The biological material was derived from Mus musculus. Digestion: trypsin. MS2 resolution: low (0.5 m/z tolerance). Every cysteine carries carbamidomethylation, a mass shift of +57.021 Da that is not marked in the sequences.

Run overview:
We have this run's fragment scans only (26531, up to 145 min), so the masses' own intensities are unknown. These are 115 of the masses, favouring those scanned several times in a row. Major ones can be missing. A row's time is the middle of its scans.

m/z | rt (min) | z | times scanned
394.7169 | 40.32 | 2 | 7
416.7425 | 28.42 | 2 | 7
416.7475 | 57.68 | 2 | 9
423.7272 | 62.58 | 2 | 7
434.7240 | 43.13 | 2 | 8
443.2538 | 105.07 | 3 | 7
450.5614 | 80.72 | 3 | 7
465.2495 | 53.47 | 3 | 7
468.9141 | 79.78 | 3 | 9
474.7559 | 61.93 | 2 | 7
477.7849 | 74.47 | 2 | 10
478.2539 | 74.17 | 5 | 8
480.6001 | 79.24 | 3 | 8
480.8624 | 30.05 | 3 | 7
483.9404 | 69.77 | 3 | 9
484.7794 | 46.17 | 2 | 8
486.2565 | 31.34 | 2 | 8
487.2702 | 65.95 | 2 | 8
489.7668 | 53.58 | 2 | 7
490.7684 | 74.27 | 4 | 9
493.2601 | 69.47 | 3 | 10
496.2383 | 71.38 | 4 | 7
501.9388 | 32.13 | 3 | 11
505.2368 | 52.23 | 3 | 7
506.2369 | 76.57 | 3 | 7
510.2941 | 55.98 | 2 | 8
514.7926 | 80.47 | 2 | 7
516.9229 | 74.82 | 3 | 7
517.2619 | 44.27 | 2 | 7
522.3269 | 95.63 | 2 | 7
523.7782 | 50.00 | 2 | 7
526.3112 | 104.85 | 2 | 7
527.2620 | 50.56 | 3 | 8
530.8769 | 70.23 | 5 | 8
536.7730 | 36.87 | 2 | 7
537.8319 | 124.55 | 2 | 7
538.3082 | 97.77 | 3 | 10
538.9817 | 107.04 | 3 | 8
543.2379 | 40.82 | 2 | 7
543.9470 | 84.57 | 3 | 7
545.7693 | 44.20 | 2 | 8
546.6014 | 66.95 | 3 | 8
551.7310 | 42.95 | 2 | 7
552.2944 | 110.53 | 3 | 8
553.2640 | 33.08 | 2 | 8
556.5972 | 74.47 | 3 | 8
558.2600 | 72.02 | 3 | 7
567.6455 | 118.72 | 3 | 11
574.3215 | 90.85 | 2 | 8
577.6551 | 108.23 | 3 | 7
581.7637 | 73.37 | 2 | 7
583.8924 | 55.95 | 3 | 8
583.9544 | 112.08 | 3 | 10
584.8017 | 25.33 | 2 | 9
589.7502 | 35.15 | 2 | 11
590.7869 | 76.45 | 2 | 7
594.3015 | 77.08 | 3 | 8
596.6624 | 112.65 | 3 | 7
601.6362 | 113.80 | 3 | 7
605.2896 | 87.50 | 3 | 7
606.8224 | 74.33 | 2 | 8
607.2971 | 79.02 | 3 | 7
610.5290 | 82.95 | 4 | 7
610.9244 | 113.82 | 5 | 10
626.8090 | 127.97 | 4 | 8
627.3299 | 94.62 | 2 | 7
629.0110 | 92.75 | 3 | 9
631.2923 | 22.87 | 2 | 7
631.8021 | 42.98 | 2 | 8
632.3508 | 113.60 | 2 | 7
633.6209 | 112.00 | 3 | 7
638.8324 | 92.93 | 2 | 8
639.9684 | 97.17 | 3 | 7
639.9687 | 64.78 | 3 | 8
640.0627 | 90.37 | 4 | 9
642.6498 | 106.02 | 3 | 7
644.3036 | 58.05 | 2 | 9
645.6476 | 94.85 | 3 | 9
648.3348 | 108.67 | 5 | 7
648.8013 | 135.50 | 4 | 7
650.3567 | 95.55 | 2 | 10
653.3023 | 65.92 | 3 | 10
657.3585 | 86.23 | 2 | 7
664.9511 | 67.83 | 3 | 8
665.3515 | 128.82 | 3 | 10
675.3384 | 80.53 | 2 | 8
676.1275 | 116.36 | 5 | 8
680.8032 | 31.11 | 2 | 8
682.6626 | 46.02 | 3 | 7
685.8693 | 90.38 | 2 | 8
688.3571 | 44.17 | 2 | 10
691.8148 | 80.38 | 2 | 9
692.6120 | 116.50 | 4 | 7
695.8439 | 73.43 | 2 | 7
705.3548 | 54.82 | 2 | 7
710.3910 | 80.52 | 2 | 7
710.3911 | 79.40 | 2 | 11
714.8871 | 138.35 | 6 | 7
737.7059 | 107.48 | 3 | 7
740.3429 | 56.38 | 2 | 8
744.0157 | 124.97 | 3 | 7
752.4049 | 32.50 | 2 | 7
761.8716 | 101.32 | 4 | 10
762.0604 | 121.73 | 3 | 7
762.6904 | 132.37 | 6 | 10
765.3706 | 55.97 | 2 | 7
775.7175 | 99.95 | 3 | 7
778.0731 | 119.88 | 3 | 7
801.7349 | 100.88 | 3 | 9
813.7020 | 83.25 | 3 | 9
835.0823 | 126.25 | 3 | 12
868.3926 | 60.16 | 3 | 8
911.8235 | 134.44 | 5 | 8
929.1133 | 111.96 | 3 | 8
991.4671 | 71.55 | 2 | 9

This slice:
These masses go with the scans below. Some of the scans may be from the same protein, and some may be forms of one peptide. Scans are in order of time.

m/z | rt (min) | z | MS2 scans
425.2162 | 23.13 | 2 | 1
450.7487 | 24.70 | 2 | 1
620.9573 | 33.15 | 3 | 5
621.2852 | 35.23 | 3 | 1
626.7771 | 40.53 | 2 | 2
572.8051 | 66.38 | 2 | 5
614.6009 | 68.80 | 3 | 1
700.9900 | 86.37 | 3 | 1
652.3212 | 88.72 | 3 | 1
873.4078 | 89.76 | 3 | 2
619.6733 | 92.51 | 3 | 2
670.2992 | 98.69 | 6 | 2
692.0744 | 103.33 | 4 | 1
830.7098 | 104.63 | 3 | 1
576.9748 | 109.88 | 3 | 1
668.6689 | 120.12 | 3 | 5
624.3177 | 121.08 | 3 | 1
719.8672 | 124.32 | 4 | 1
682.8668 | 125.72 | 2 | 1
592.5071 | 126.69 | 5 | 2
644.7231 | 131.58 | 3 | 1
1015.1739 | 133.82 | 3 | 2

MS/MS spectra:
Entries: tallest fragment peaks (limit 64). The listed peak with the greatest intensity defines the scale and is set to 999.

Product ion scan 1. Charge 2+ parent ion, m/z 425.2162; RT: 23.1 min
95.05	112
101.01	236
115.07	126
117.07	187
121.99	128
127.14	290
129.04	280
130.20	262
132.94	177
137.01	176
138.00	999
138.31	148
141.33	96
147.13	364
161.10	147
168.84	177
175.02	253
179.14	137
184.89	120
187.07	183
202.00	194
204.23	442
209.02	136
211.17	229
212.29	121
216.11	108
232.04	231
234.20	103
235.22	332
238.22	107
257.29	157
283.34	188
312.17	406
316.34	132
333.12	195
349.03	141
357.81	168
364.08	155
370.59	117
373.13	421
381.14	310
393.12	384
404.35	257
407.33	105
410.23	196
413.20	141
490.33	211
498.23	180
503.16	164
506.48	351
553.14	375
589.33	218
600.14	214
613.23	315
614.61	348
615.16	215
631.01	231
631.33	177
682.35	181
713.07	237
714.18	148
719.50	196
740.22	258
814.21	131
First choice: AM(+15.99)QGLTGR (85%)
Matched peaks: 175.02 [y1]; 232.04 [y2]; 316.34 [y6++]; 333.12 [y3]; 503.16 [y5]; 600.14 [b6-H2O]; 631.33 [y6]

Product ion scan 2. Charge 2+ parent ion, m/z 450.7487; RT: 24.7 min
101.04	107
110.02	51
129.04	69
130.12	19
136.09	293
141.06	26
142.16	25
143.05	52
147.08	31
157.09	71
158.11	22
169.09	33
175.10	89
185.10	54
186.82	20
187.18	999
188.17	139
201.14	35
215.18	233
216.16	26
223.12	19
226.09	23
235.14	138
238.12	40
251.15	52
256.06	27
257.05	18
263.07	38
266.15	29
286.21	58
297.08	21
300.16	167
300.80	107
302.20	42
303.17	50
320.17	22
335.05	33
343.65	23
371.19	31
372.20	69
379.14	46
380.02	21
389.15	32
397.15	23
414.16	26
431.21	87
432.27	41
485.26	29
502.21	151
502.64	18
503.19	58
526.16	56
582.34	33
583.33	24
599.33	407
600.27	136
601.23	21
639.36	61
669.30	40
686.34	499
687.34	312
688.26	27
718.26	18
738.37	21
First choice: TLSPAQQR (99%)
Matched peaks: 157.09 [y1-H2O]; 175.10 [y1]; 187.18 [a2]; 215.18 [b2]; 286.21 [y2-NH3]; 300.16 [y5++]; 302.20 [b3]; 303.17 [y2]; 371.19 [a4]; 414.16 [y3-NH3]; 431.21 [y3]; 485.26 [y4-NH3]; 502.21 [y4]; 582.34 [y5-NH3]; 599.33 [y5]; 600.27 [y5 13C]; 669.30 [y6-NH3]; 686.34 [y6]

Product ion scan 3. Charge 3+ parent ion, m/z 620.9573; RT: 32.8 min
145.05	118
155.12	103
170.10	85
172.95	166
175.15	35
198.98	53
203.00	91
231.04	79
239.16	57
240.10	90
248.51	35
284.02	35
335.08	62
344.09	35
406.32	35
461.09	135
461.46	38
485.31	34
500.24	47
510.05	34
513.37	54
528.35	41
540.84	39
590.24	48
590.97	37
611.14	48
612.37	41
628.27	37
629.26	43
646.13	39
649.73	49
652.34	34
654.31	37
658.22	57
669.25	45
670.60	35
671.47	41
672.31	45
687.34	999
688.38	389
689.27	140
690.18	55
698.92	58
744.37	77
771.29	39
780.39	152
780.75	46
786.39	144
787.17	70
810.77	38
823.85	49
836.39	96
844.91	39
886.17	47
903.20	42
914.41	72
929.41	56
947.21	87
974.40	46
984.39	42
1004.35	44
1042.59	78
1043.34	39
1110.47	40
First choice: ATEEDGSEQKVPEATNR (99%)
Matched peaks: 145.05 [a2 or y2++]; 155.12 [b2-H2O]; 172.95 [b2]; 175.15 [y1]; 284.02 [b3-H2O]; 461.09 [y4]; 590.24 [y5]; 658.22 [y12++]; 669.25 [y6-H2O]; 687.34 [y6]; 688.38 [y6 13C]; 780.39 [y14++]; 786.39 [y7]; 844.91 [y15++]; 914.41 [y8]; 947.21 [b9]; 1042.59 [y9]

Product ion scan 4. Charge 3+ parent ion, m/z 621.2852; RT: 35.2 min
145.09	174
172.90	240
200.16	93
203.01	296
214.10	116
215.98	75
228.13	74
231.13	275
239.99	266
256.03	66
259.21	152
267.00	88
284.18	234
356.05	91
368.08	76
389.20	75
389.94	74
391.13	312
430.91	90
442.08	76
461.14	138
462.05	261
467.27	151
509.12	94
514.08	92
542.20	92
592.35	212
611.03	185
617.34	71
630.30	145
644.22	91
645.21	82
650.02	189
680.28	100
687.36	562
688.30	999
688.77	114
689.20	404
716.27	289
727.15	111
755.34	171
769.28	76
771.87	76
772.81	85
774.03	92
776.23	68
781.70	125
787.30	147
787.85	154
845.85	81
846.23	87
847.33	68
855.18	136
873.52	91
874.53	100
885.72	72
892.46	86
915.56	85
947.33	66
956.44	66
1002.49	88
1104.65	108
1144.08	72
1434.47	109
First choice: ATEEDGSEQKVPEATN(+0.98)R (90%)
Matched peaks: 145.09 [a2]; 172.90 [b2]; 215.98 [b4++]; 284.18 [b3-H2O]; 391.13 [y3]; 430.91 [b4]; 462.05 [y4]; 630.30 [y11++]; 688.30 [y6]; 716.27 [y13++]; 769.28 [y7-H2O]; 771.87 [y14-H2O++]; 787.30 [y7]; 845.85 [y15++]; 915.56 [y8]; 947.33 [b9]

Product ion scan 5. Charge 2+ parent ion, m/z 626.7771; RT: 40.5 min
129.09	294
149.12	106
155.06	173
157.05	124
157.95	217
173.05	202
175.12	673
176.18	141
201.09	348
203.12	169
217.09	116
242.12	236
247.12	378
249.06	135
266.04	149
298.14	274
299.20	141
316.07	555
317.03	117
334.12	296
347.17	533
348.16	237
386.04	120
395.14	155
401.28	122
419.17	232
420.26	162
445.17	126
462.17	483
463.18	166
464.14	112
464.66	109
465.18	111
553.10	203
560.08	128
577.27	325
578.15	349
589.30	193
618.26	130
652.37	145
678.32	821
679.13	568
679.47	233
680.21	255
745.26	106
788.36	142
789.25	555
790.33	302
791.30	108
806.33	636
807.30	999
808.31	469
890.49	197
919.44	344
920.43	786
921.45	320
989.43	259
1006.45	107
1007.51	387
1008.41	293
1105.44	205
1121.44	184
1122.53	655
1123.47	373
First choice: MN(+0.98)SLQTDDTAR (90%)
Matched peaks: 157.05 [y1-H2O]; 175.12 [y1]; 247.12 [b2]; 316.07 [b3-H2O]; 334.12 [b3]; 347.17 [y3]; 419.17 [a4]; 445.17 [y4-NH3]; 462.17 [y4]; 463.18 [y4 13C]; 577.27 [y5]; 678.32 [y6]; 788.36 [y7-H2O]; 806.33 [y7]; 919.44 [y8]; 989.43 [b9-H2O or y9-NH3]; 1006.45 [y9]; 1007.51 [b9]; 1008.41 [b9 13C]; 1121.44 [y10]

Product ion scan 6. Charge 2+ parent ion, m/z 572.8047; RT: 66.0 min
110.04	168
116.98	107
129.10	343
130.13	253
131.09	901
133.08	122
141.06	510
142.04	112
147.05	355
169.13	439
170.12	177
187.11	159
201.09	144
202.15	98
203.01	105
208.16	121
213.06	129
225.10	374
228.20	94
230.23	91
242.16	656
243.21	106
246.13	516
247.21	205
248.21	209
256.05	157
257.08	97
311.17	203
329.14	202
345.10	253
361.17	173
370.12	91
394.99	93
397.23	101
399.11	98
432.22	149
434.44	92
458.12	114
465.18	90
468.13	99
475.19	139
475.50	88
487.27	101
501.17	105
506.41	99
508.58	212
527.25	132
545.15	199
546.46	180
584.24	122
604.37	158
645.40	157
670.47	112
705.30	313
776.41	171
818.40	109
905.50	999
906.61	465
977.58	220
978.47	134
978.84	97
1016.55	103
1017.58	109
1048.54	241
First choice: no confident match

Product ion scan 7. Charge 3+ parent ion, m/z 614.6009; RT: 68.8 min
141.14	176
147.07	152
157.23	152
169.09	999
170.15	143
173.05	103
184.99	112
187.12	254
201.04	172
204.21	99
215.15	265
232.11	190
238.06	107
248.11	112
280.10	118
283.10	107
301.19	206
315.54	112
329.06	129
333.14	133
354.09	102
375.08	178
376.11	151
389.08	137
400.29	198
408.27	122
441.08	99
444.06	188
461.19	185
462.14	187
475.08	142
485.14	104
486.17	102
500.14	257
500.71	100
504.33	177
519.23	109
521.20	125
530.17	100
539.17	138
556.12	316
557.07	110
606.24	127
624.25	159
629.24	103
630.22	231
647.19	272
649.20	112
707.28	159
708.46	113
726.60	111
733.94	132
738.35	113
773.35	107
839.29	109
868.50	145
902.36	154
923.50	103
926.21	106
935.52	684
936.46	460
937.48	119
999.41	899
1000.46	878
First choice: VDGQSCPVPM(+15.99)MYQEGK (55%) or VDGQSCPVPMM(+15.99)YQEGK (45%)
Same sequence; the site is what is uncertain.
Matched peaks for the first candidate: 147.07 [y1]; 187.12 [a2 or y2-NH3]; 204.21 [y2]; 215.15 [b2]; 333.14 [y3]; 461.19 [y4]; 500.14 [y8++]; 606.24 [y5-H2O]; 624.25 [y5]; 629.24 [b6-H2O]; 630.22 [b6-NH3]; 647.19 [b6]; 902.36 [y7]; 999.41 [y8]

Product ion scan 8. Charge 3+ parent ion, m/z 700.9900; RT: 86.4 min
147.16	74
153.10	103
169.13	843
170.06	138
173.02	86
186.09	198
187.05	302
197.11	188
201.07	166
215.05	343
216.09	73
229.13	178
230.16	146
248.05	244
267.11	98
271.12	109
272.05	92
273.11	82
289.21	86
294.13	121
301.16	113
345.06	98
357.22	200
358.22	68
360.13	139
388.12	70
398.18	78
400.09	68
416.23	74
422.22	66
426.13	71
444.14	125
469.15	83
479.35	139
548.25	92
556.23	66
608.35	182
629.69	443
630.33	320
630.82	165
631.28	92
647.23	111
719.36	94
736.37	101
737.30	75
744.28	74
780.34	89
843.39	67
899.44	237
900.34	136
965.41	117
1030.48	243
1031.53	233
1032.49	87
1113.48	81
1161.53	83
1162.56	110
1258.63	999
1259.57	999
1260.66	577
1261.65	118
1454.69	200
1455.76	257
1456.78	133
First choice: VDGQSCPVPMMYQEGKFK (99%)
Matched peaks: 147.16 [y1]; 187.05 [a2]; 197.11 [b2-H2O]; 215.05 [b2]; 294.13 [y2]; 388.12 [y9+++]; 400.09 [b4]; 422.22 [y3]; 469.15 [b5-H2O]; 479.35 [y4]; 608.35 [y5]; 629.69 [y10++ or y16+++]; 647.23 [b6]; 736.37 [y6]; 744.28 [b7]; 843.39 [b8]; 899.44 [y7]; 900.34 [y7 13C]; 1030.48 [y8]; 1161.53 [y9]; 1258.63 [y10]; 1454.69 [y12]

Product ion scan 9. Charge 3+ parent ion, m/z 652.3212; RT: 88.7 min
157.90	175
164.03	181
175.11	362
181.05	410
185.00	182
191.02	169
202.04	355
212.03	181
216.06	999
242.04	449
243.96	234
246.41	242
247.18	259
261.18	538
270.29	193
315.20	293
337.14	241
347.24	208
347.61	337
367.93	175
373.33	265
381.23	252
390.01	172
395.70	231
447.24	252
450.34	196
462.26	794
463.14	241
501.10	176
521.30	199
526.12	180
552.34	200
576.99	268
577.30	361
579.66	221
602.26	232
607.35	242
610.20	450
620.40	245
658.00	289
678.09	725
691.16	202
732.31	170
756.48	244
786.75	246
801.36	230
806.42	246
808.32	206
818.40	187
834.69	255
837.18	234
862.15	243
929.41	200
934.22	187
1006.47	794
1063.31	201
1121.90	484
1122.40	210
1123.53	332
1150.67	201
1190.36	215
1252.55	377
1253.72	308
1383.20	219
Compared with scan 5, the neutral mass is about 702.40 Da heavier. Recurring here: scan 5's y1, y3, y5, y7 and y9.
First choice: SQVFLKMN(+0.98)SLQTDDTAR (95%)
Matched peaks: 175.11 [y1]; 216.06 [b2]; 315.20 [b3]; 347.24 [y3]; 462.26 [y4 or b4]; 552.34 [y10-H2O++]; 577.30 [y5]; 691.16 [y12++]; 806.42 [y7]; 1006.47 [y9]; 1252.55 [y11]; 1253.72 [y11 13C]

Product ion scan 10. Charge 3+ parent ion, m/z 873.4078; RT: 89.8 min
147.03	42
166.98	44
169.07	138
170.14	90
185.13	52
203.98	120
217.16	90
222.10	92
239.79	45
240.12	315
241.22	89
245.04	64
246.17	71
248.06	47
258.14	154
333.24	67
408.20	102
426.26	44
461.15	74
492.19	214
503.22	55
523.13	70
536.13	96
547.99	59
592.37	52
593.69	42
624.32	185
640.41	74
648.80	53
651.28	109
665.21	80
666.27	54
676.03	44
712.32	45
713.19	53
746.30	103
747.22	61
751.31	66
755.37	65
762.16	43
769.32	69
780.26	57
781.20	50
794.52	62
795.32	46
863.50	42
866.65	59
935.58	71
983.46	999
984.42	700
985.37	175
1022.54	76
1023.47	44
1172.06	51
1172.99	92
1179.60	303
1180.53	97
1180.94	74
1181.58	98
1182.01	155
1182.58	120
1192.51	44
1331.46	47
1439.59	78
First choice: KEPFYKVDGQSCPVPMMYQEGK (99%)
Matched peaks: 147.03 [y1]; 169.07 [b3-H2O++]; 203.98 [y2]; 240.12 [b2-H2O]; 258.14 [b2]; 461.15 [y4]; 492.19 [y8++]; 624.32 [y5]; 640.41 [b11++]; 665.21 [b5]; 755.37 [y6]; 983.46 [y8]; 984.42 [y8 13C]; 1172.06 [y20-H2O++]; 1179.60 [y10]; 1180.53 [y10 13C]; 1180.94 [y20++]; 1192.51 [b10]; 1439.59 [b12]

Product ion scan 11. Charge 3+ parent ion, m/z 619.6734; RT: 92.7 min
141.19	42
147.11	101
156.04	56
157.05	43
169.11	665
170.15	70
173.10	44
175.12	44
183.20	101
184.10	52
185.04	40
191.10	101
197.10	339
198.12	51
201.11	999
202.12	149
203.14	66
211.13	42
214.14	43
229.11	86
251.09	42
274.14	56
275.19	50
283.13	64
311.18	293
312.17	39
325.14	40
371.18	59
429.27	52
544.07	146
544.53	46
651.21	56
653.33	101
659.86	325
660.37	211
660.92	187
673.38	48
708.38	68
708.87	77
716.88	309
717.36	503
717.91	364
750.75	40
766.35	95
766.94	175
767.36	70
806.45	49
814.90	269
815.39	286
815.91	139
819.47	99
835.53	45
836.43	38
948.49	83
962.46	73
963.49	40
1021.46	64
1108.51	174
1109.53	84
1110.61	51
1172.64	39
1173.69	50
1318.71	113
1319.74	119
First choice: DIPVNPLCIYRSPGKK (99%)
Matched peaks: 147.11 [y1]; 201.11 [a2]; 211.13 [b2-H2O]; 229.11 [b2]; 311.18 [y8-H2O+++ or y8-NH3+++]; 429.27 [y4]; 544.07 [y14+++]; 659.86 [y11++]; 717.36 [y12++]; 766.35 [y13++]; 815.39 [y14++]; 835.53 [y7]; 948.49 [y8]; 1108.51 [y9]; 1109.53 [y9 13C]; 1318.71 [y11]

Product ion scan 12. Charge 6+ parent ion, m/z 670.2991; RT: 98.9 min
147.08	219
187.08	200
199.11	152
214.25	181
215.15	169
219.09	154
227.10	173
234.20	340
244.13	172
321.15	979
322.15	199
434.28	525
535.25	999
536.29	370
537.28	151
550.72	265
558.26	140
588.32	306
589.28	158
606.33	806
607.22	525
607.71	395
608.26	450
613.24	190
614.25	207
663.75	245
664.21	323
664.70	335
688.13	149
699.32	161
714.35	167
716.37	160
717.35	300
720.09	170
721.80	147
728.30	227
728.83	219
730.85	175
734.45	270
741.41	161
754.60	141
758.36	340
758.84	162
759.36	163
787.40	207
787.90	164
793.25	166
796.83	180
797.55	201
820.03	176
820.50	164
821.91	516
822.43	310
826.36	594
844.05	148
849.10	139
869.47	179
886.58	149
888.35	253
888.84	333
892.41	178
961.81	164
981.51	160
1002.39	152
First choice: no reliable match

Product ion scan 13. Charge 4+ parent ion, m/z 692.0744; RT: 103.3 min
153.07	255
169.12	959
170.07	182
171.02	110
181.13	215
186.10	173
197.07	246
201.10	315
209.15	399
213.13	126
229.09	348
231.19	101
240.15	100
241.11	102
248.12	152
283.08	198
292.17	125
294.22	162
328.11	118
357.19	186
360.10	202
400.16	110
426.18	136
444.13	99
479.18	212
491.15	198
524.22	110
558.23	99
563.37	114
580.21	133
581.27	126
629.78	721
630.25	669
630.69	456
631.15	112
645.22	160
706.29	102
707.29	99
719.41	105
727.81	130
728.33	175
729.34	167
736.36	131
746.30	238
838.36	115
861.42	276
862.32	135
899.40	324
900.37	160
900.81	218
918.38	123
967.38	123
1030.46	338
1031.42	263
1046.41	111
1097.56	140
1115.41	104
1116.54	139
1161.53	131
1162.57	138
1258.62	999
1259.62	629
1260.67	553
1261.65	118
Relative to scan 8, the neutral mass is about 664.32 Da heavier. Recurring here: scan 8's y2, y4, y6, y7, y8, y9 and y10.
First choice: EPFYKVDGQSCPVPMMYQEGKFK (90%)
Matched peaks: 209.15 [b2-H2O]; 240.15 [y4++]; 294.22 [y2]; 479.18 [y4]; 629.78 [y16+++ or y10++]; 728.33 [y12++]; 736.36 [y6]; 746.30 [b6-H2O]; 861.42 [b7-H2O]; 862.32 [b7-H2O 13C]; 899.40 [y7]; 900.37 [y7 13C]; 918.38 [b8-H2O]; 1030.46 [y8]; 1031.42 [y8 13C]; 1046.41 [b9-H2O]; 1115.41 [y19++]; 1161.53 [y9]; 1258.62 [y10]; 1259.62 [y10 13C]

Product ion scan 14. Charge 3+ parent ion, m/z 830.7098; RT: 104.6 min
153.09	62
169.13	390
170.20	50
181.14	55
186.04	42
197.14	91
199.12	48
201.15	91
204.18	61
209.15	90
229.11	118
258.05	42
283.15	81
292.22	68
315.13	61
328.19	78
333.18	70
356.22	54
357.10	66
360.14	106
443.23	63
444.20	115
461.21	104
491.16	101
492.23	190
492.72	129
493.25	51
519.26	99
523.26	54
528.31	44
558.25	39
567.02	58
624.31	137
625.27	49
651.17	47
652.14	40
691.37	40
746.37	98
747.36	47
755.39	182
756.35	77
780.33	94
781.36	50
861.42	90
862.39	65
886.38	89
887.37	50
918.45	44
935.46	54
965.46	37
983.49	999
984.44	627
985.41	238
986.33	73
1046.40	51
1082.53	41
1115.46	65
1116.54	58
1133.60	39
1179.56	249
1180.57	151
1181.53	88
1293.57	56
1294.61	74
Against scan 10, this peptide measures about 128.09 Da lighter. The peaks in common include scan 10's y2, y4, y5, y6, y8, y8++ and y10.
First choice: EPFYKVDGQSCPVPMMYQEGK (99%)
Matched peaks: 186.04 [y2-H2O]; 199.12 [a2]; 204.18 [y2]; 209.15 [b2-H2O]; 315.13 [y3-H2O]; 333.18 [y3]; 356.22 [b3-H2O]; 443.23 [y4-H2O]; 461.21 [y4]; 492.23 [y8++]; 519.26 [b4-H2O]; 624.31 [y5]; 625.27 [y5 13C]; 746.37 [b6-H2O]; 755.39 [y6]; 756.35 [y6 13C]; 861.42 [b7-H2O]; 886.38 [y7]; 887.37 [y7 13C]; 918.45 [b8-H2O]; 965.46 [y8-H2O]; 983.49 [y8]; 984.44 [y8 13C]; 1082.53 [y9]; 1133.60 [b10-H2O]; 1179.56 [y10]; 1180.57 [y10 13C]; 1293.57 [b11-H2O]

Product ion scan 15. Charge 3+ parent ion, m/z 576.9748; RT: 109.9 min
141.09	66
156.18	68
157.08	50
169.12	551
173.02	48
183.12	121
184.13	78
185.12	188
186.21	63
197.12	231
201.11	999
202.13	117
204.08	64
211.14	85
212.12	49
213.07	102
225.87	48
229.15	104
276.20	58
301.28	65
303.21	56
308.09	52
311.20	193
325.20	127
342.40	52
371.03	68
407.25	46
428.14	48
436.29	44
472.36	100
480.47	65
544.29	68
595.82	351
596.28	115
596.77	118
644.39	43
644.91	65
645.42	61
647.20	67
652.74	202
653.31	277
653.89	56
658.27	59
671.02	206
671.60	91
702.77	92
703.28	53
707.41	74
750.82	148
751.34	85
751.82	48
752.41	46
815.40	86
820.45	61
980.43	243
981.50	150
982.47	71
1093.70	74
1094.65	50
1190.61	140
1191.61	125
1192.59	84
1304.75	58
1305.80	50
Relative to scan 11, the neutral mass is about 128.10 Da lighter. The peaks in common include scan 11's b2. Shifted by that mass: that scan's y4 to 301.28 (y3 here), y7 to 707.41 (y6 here), y8 to 820.45 (y7 here), y9 to 980.43 (y8 here), y11 to 1190.61 (y10 here).
First choice: DIPVNPLCIYRSPGK (99%)
Matched peaks: 201.11 [a2]; 204.08 [y2]; 211.14 [b2-H2O]; 213.07 [b4++]; 229.15 [b2]; 301.28 [y3]; 308.09 [b3-H2O]; 407.25 [b4-H2O]; 544.29 [y5]; 595.82 [y10++]; 653.31 [y11++]; 671.60 [b11++]; 702.77 [y12++]; 707.41 [y6]; 750.82 [y13++]; 820.45 [y7]; 980.43 [y8]; 981.50 [y8 13C]; 1093.70 [y9]; 1094.65 [y9 13C]; 1190.61 [y10]; 1191.61 [y10 13C]; 1304.75 [y11]; 1305.80 [y11 13C]

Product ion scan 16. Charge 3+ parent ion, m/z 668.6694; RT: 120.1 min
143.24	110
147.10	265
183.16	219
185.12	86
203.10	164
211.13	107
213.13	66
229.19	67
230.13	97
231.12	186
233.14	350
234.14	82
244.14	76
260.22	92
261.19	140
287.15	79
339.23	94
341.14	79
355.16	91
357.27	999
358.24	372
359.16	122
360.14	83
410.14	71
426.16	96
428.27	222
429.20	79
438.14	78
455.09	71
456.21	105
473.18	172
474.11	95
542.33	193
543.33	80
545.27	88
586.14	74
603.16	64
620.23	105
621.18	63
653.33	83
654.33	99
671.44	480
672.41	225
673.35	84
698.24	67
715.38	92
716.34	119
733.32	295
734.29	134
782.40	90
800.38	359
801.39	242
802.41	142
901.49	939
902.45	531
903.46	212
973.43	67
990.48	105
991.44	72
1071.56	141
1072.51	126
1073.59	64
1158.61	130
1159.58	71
First choice: none found

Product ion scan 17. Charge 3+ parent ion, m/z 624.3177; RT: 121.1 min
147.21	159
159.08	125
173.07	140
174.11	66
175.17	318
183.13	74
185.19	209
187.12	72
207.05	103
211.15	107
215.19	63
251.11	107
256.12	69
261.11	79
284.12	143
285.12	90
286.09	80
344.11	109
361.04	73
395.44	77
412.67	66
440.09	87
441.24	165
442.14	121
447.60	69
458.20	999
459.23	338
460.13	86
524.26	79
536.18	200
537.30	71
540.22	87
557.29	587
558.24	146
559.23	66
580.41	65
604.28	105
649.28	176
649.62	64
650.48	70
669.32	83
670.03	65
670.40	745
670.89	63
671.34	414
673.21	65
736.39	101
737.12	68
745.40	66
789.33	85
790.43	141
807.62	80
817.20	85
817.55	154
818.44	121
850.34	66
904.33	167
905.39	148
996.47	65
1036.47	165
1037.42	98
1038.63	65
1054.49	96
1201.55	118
First choice: NGNLHISACSFLVPWR (99%)
Matched peaks: 159.08 [immonium W]; 175.17 [y1]; 344.11 [y2-NH3]; 361.04 [y2]; 441.24 [y3-NH3]; 458.20 [y3]; 459.23 [y3 13C]; 536.18 [b5]; 537.30 [b5 13C]; 540.22 [y4-NH3]; 557.29 [y4]; 558.24 [y4 13C]; 649.28 [b6]; 670.40 [y5]; 736.39 [b7]; 737.12 [y12++]; 789.33 [b8-H2O]; 817.55 [y6]; 850.34 [y14++]; 904.33 [y7]; 1036.47 [b10-H2O]; 1037.42 [b10-H2O 13C]; 1054.49 [b10]; 1201.55 [b11]

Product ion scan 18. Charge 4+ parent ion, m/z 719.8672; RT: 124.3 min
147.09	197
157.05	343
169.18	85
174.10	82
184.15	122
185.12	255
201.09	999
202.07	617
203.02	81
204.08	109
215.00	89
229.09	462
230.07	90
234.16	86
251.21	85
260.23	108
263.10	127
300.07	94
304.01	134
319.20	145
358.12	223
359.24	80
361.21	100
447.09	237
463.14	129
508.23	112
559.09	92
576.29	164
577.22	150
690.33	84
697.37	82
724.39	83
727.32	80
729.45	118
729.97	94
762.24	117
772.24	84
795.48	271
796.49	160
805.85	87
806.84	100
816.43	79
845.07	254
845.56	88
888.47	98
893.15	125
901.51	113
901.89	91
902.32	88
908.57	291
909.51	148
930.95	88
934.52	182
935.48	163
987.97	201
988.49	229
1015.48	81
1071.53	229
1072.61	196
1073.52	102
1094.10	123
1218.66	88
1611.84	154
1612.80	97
First choice: SNFDLNPDLHLPAENKYIATDFTLK (99%)
Matched peaks: 147.09 [y1]; 174.10 [a2]; 184.15 [b2-H2O]; 185.12 [b2-NH3]; 260.23 [y2]; 361.21 [y3]; 447.09 [b4-NH3]; 508.23 [y4]; 724.39 [y6]; 729.45 [y19+++]; 795.48 [y7]; 796.49 [y7 13C]; 805.85 [y14++]; 908.57 [y8]; 909.51 [y8 13C]; 930.95 [y16++]; 987.97 [y17++]; 988.49 [a9]; 1071.53 [y9]; 1072.61 [y9 13C]

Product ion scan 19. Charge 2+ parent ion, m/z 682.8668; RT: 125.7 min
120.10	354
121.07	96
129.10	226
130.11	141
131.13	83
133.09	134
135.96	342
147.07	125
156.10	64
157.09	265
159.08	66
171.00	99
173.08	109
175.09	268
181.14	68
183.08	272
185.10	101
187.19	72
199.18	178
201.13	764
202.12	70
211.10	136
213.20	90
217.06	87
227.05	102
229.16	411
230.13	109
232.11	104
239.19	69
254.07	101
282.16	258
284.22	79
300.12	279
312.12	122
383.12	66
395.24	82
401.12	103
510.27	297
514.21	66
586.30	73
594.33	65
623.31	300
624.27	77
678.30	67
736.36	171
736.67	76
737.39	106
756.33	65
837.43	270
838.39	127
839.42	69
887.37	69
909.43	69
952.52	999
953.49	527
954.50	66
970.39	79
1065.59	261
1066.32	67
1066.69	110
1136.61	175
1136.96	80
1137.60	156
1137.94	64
First choice: EVALN(+0.98)TIIFMGR (90%)
Matched peaks: 120.10 [immonium F]; 157.09 [y1-H2O]; 175.09 [y1]; 201.13 [a2]; 211.10 [b2-H2O]; 229.16 [b2]; 232.11 [y2]; 282.16 [b3-H2O]; 300.12 [b3]; 395.24 [b4-H2O]; 510.27 [y4 or b5-H2O]; 623.31 [y5]; 624.27 [y5 13C]; 736.36 [y6]; 837.43 [y7]; 952.52 [y8]; 953.49 [y8 13C]; 1065.59 [y9]; 1136.61 [y10]

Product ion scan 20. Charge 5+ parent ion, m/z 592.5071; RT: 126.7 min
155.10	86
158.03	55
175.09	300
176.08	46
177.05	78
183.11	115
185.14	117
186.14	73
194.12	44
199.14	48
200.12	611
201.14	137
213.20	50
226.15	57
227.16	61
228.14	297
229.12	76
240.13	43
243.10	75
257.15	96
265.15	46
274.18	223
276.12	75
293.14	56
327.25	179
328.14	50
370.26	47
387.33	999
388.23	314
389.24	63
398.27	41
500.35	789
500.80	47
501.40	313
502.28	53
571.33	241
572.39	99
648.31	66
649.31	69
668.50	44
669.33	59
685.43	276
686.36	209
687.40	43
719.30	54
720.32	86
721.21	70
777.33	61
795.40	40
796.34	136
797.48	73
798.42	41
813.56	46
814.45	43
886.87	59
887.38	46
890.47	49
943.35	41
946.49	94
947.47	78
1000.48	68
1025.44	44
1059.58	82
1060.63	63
First choice: no peptide assigned

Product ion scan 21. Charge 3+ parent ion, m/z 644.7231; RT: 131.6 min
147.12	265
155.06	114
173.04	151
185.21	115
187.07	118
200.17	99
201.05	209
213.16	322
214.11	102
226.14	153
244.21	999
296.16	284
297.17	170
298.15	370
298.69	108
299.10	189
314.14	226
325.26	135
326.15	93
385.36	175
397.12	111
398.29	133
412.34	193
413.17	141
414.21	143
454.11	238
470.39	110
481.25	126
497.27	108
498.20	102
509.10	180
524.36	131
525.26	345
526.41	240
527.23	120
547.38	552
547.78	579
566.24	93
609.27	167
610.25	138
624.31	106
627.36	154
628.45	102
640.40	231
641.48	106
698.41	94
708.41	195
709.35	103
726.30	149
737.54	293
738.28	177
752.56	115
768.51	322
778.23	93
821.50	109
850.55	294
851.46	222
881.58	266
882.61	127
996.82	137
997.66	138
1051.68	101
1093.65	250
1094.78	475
First choice: none found

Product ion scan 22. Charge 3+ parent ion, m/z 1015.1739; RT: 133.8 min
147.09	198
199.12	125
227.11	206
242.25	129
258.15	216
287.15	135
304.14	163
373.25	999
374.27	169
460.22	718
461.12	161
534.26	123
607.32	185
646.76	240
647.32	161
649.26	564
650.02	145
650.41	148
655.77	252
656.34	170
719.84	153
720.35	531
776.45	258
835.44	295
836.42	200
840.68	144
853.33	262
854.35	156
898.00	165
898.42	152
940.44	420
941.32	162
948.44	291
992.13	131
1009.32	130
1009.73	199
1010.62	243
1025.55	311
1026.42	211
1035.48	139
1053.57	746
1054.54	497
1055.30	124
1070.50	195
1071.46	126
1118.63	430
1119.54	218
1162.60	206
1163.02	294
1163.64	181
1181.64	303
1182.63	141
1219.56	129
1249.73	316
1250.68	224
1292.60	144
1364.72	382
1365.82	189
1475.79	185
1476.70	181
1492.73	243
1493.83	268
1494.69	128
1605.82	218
First choice: FRTEDGFSLKEQLQDMGLIDLFSPEK (99%)
Matched peaks: 147.09 [y1]; 258.15 [y2-H2O]; 287.15 [b2-NH3]; 304.14 [b2 or y5++]; 373.25 [y3]; 374.27 [y3 13C]; 460.22 [y4]; 461.12 [y4 13C]; 534.26 [b4]; 607.32 [y5]; 649.26 [b5]; 655.77 [b11++ or b17-H2O+++]; 719.84 [b12++]; 720.35 [y6]; 776.45 [b13++]; 835.44 [y7]; 840.68 [b14++]; 853.33 [b7]; 854.35 [b7 13C]; 898.00 [b15++]; 940.44 [b8]; 941.32 [b8 13C]; 948.44 [y8]; 992.13 [b17++]; 1009.32 [precursor-H2O+++]; 1025.55 [a9]; 1035.48 [b9-H2O]; 1053.57 [b9]; 1054.54 [b9 13C]; 1118.63 [y10]; 1119.54 [y10 13C]; 1163.02 [b20++]; 1181.64 [b10]; 1182.63 [b10 13C]; 1219.56 [b21++]; 1249.73 [y11]; 1250.68 [y11 13C]; 1292.60 [b11-H2O or b22++]; 1364.72 [y12]; 1365.82 [y12 13C]; 1492.73 [y13]; 1493.83 [y13 13C]; 1605.82 [y14]

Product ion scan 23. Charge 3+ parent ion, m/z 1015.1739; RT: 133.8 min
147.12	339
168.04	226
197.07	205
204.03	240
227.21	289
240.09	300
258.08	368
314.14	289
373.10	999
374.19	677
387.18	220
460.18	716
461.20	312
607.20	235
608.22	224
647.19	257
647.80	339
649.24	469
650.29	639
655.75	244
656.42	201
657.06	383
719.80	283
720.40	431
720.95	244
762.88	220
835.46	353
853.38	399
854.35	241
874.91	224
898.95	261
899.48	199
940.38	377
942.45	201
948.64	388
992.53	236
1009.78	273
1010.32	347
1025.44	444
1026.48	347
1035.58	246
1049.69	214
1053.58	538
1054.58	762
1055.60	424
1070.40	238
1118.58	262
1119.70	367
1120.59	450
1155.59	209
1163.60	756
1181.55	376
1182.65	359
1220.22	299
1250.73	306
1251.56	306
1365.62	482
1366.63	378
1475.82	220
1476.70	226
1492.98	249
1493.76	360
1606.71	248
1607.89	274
The same precursor as scan 22 and at about the same time. Recurring here: that scan's y1, y3, y4, y5, y6, y7, y8 and y10.
First choice: FRTEDGFSLKEQLQDMGLIDLFSPEK (99%)
Matched peaks: 147.12 [y1]; 373.10 [y3]; 387.18 [b3-H2O]; 460.18 [y4]; 607.20 [y5]; 649.24 [b5]; 655.75 [b11++ or b17-H2O+++]; 719.80 [b12++]; 720.40 [y6]; 835.46 [y7]; 853.38 [b7]; 854.35 [b7 13C]; 940.38 [b8]; 948.64 [y8]; 1053.58 [b9]; 1118.58 [y10]; 1163.60 [b10-H2O]; 1181.55 [b10]

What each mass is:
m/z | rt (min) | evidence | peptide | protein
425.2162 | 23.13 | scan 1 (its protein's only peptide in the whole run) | AM(+15.99)QGLTGR | U2af2 (rests on one peptide)
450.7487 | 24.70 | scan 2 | TLSPAQQR | Timp1
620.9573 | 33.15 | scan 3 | ATEEDGSEQKVPEATNR | Serpinc1
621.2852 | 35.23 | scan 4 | ATEEDGSEQKVPEATN(+0.98)R | Serpinc1
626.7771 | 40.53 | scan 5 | MN(+0.98)SLQTDDTAR | Ig heavy chain V region PJ14 (P01820)
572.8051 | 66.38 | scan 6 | unassigned | -
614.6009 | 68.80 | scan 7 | VDGQSCPVPM(+15.99)MYQEGK (site uncertain) | Serpinc1
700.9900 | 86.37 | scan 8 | VDGQSCPVPMMYQEGKFK | Serpinc1
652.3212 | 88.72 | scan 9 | SQVFLKMN(+0.98)SLQTDDTAR | Ig heavy chain V region PJ14 (P01820)
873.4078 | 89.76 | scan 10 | KEPFYKVDGQSCPVPMMYQEGK | Serpinc1
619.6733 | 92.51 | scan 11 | DIPVNPLCIYRSPGKK | Serpinc1
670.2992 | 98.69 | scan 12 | unassigned | -
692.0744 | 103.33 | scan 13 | EPFYKVDGQSCPVPMMYQEGKFK | Serpinc1
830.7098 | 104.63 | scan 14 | EPFYKVDGQSCPVPMMYQEGK | Serpinc1
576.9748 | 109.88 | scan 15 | DIPVNPLCIYRSPGK | Serpinc1
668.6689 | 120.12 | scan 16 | unassigned | -
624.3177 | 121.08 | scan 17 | NGNLHISACSFLVPWR | Timp1
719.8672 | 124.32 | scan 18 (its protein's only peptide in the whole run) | SNFDLNPDLHLPAENKYIATDFTLK | Nrdc (rests on one peptide)
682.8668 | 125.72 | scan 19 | EVALN(+0.98)TIIFMGR | Serpinc1
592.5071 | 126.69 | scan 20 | unassigned | -
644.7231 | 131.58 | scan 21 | unassigned | -
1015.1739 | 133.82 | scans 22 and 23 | FRTEDGFSLKEQLQDMGLIDLFSPEK | Serpinc1

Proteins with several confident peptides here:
- Scans 2 and 17: 2 peptides of Metalloproteinase inhibitor 1 (Timp1, P12032). These scans cover residues 115-138 of its 205 residues.
- Scans 3, 4, 7, 8, 10, 11, 13, 14, 15, 19, 22 and 23: 10 peptides of Antithrombin-III (Serpinc1, P32261). These scans cover residues 47-79, 269-292, 356-381 and 447-458 of its 465 residues.
- Scans 5 and 9: 2 peptides of Ig heavy chain V region PJ14 (P01820). These scans cover residues 95-111 of its 115 residues.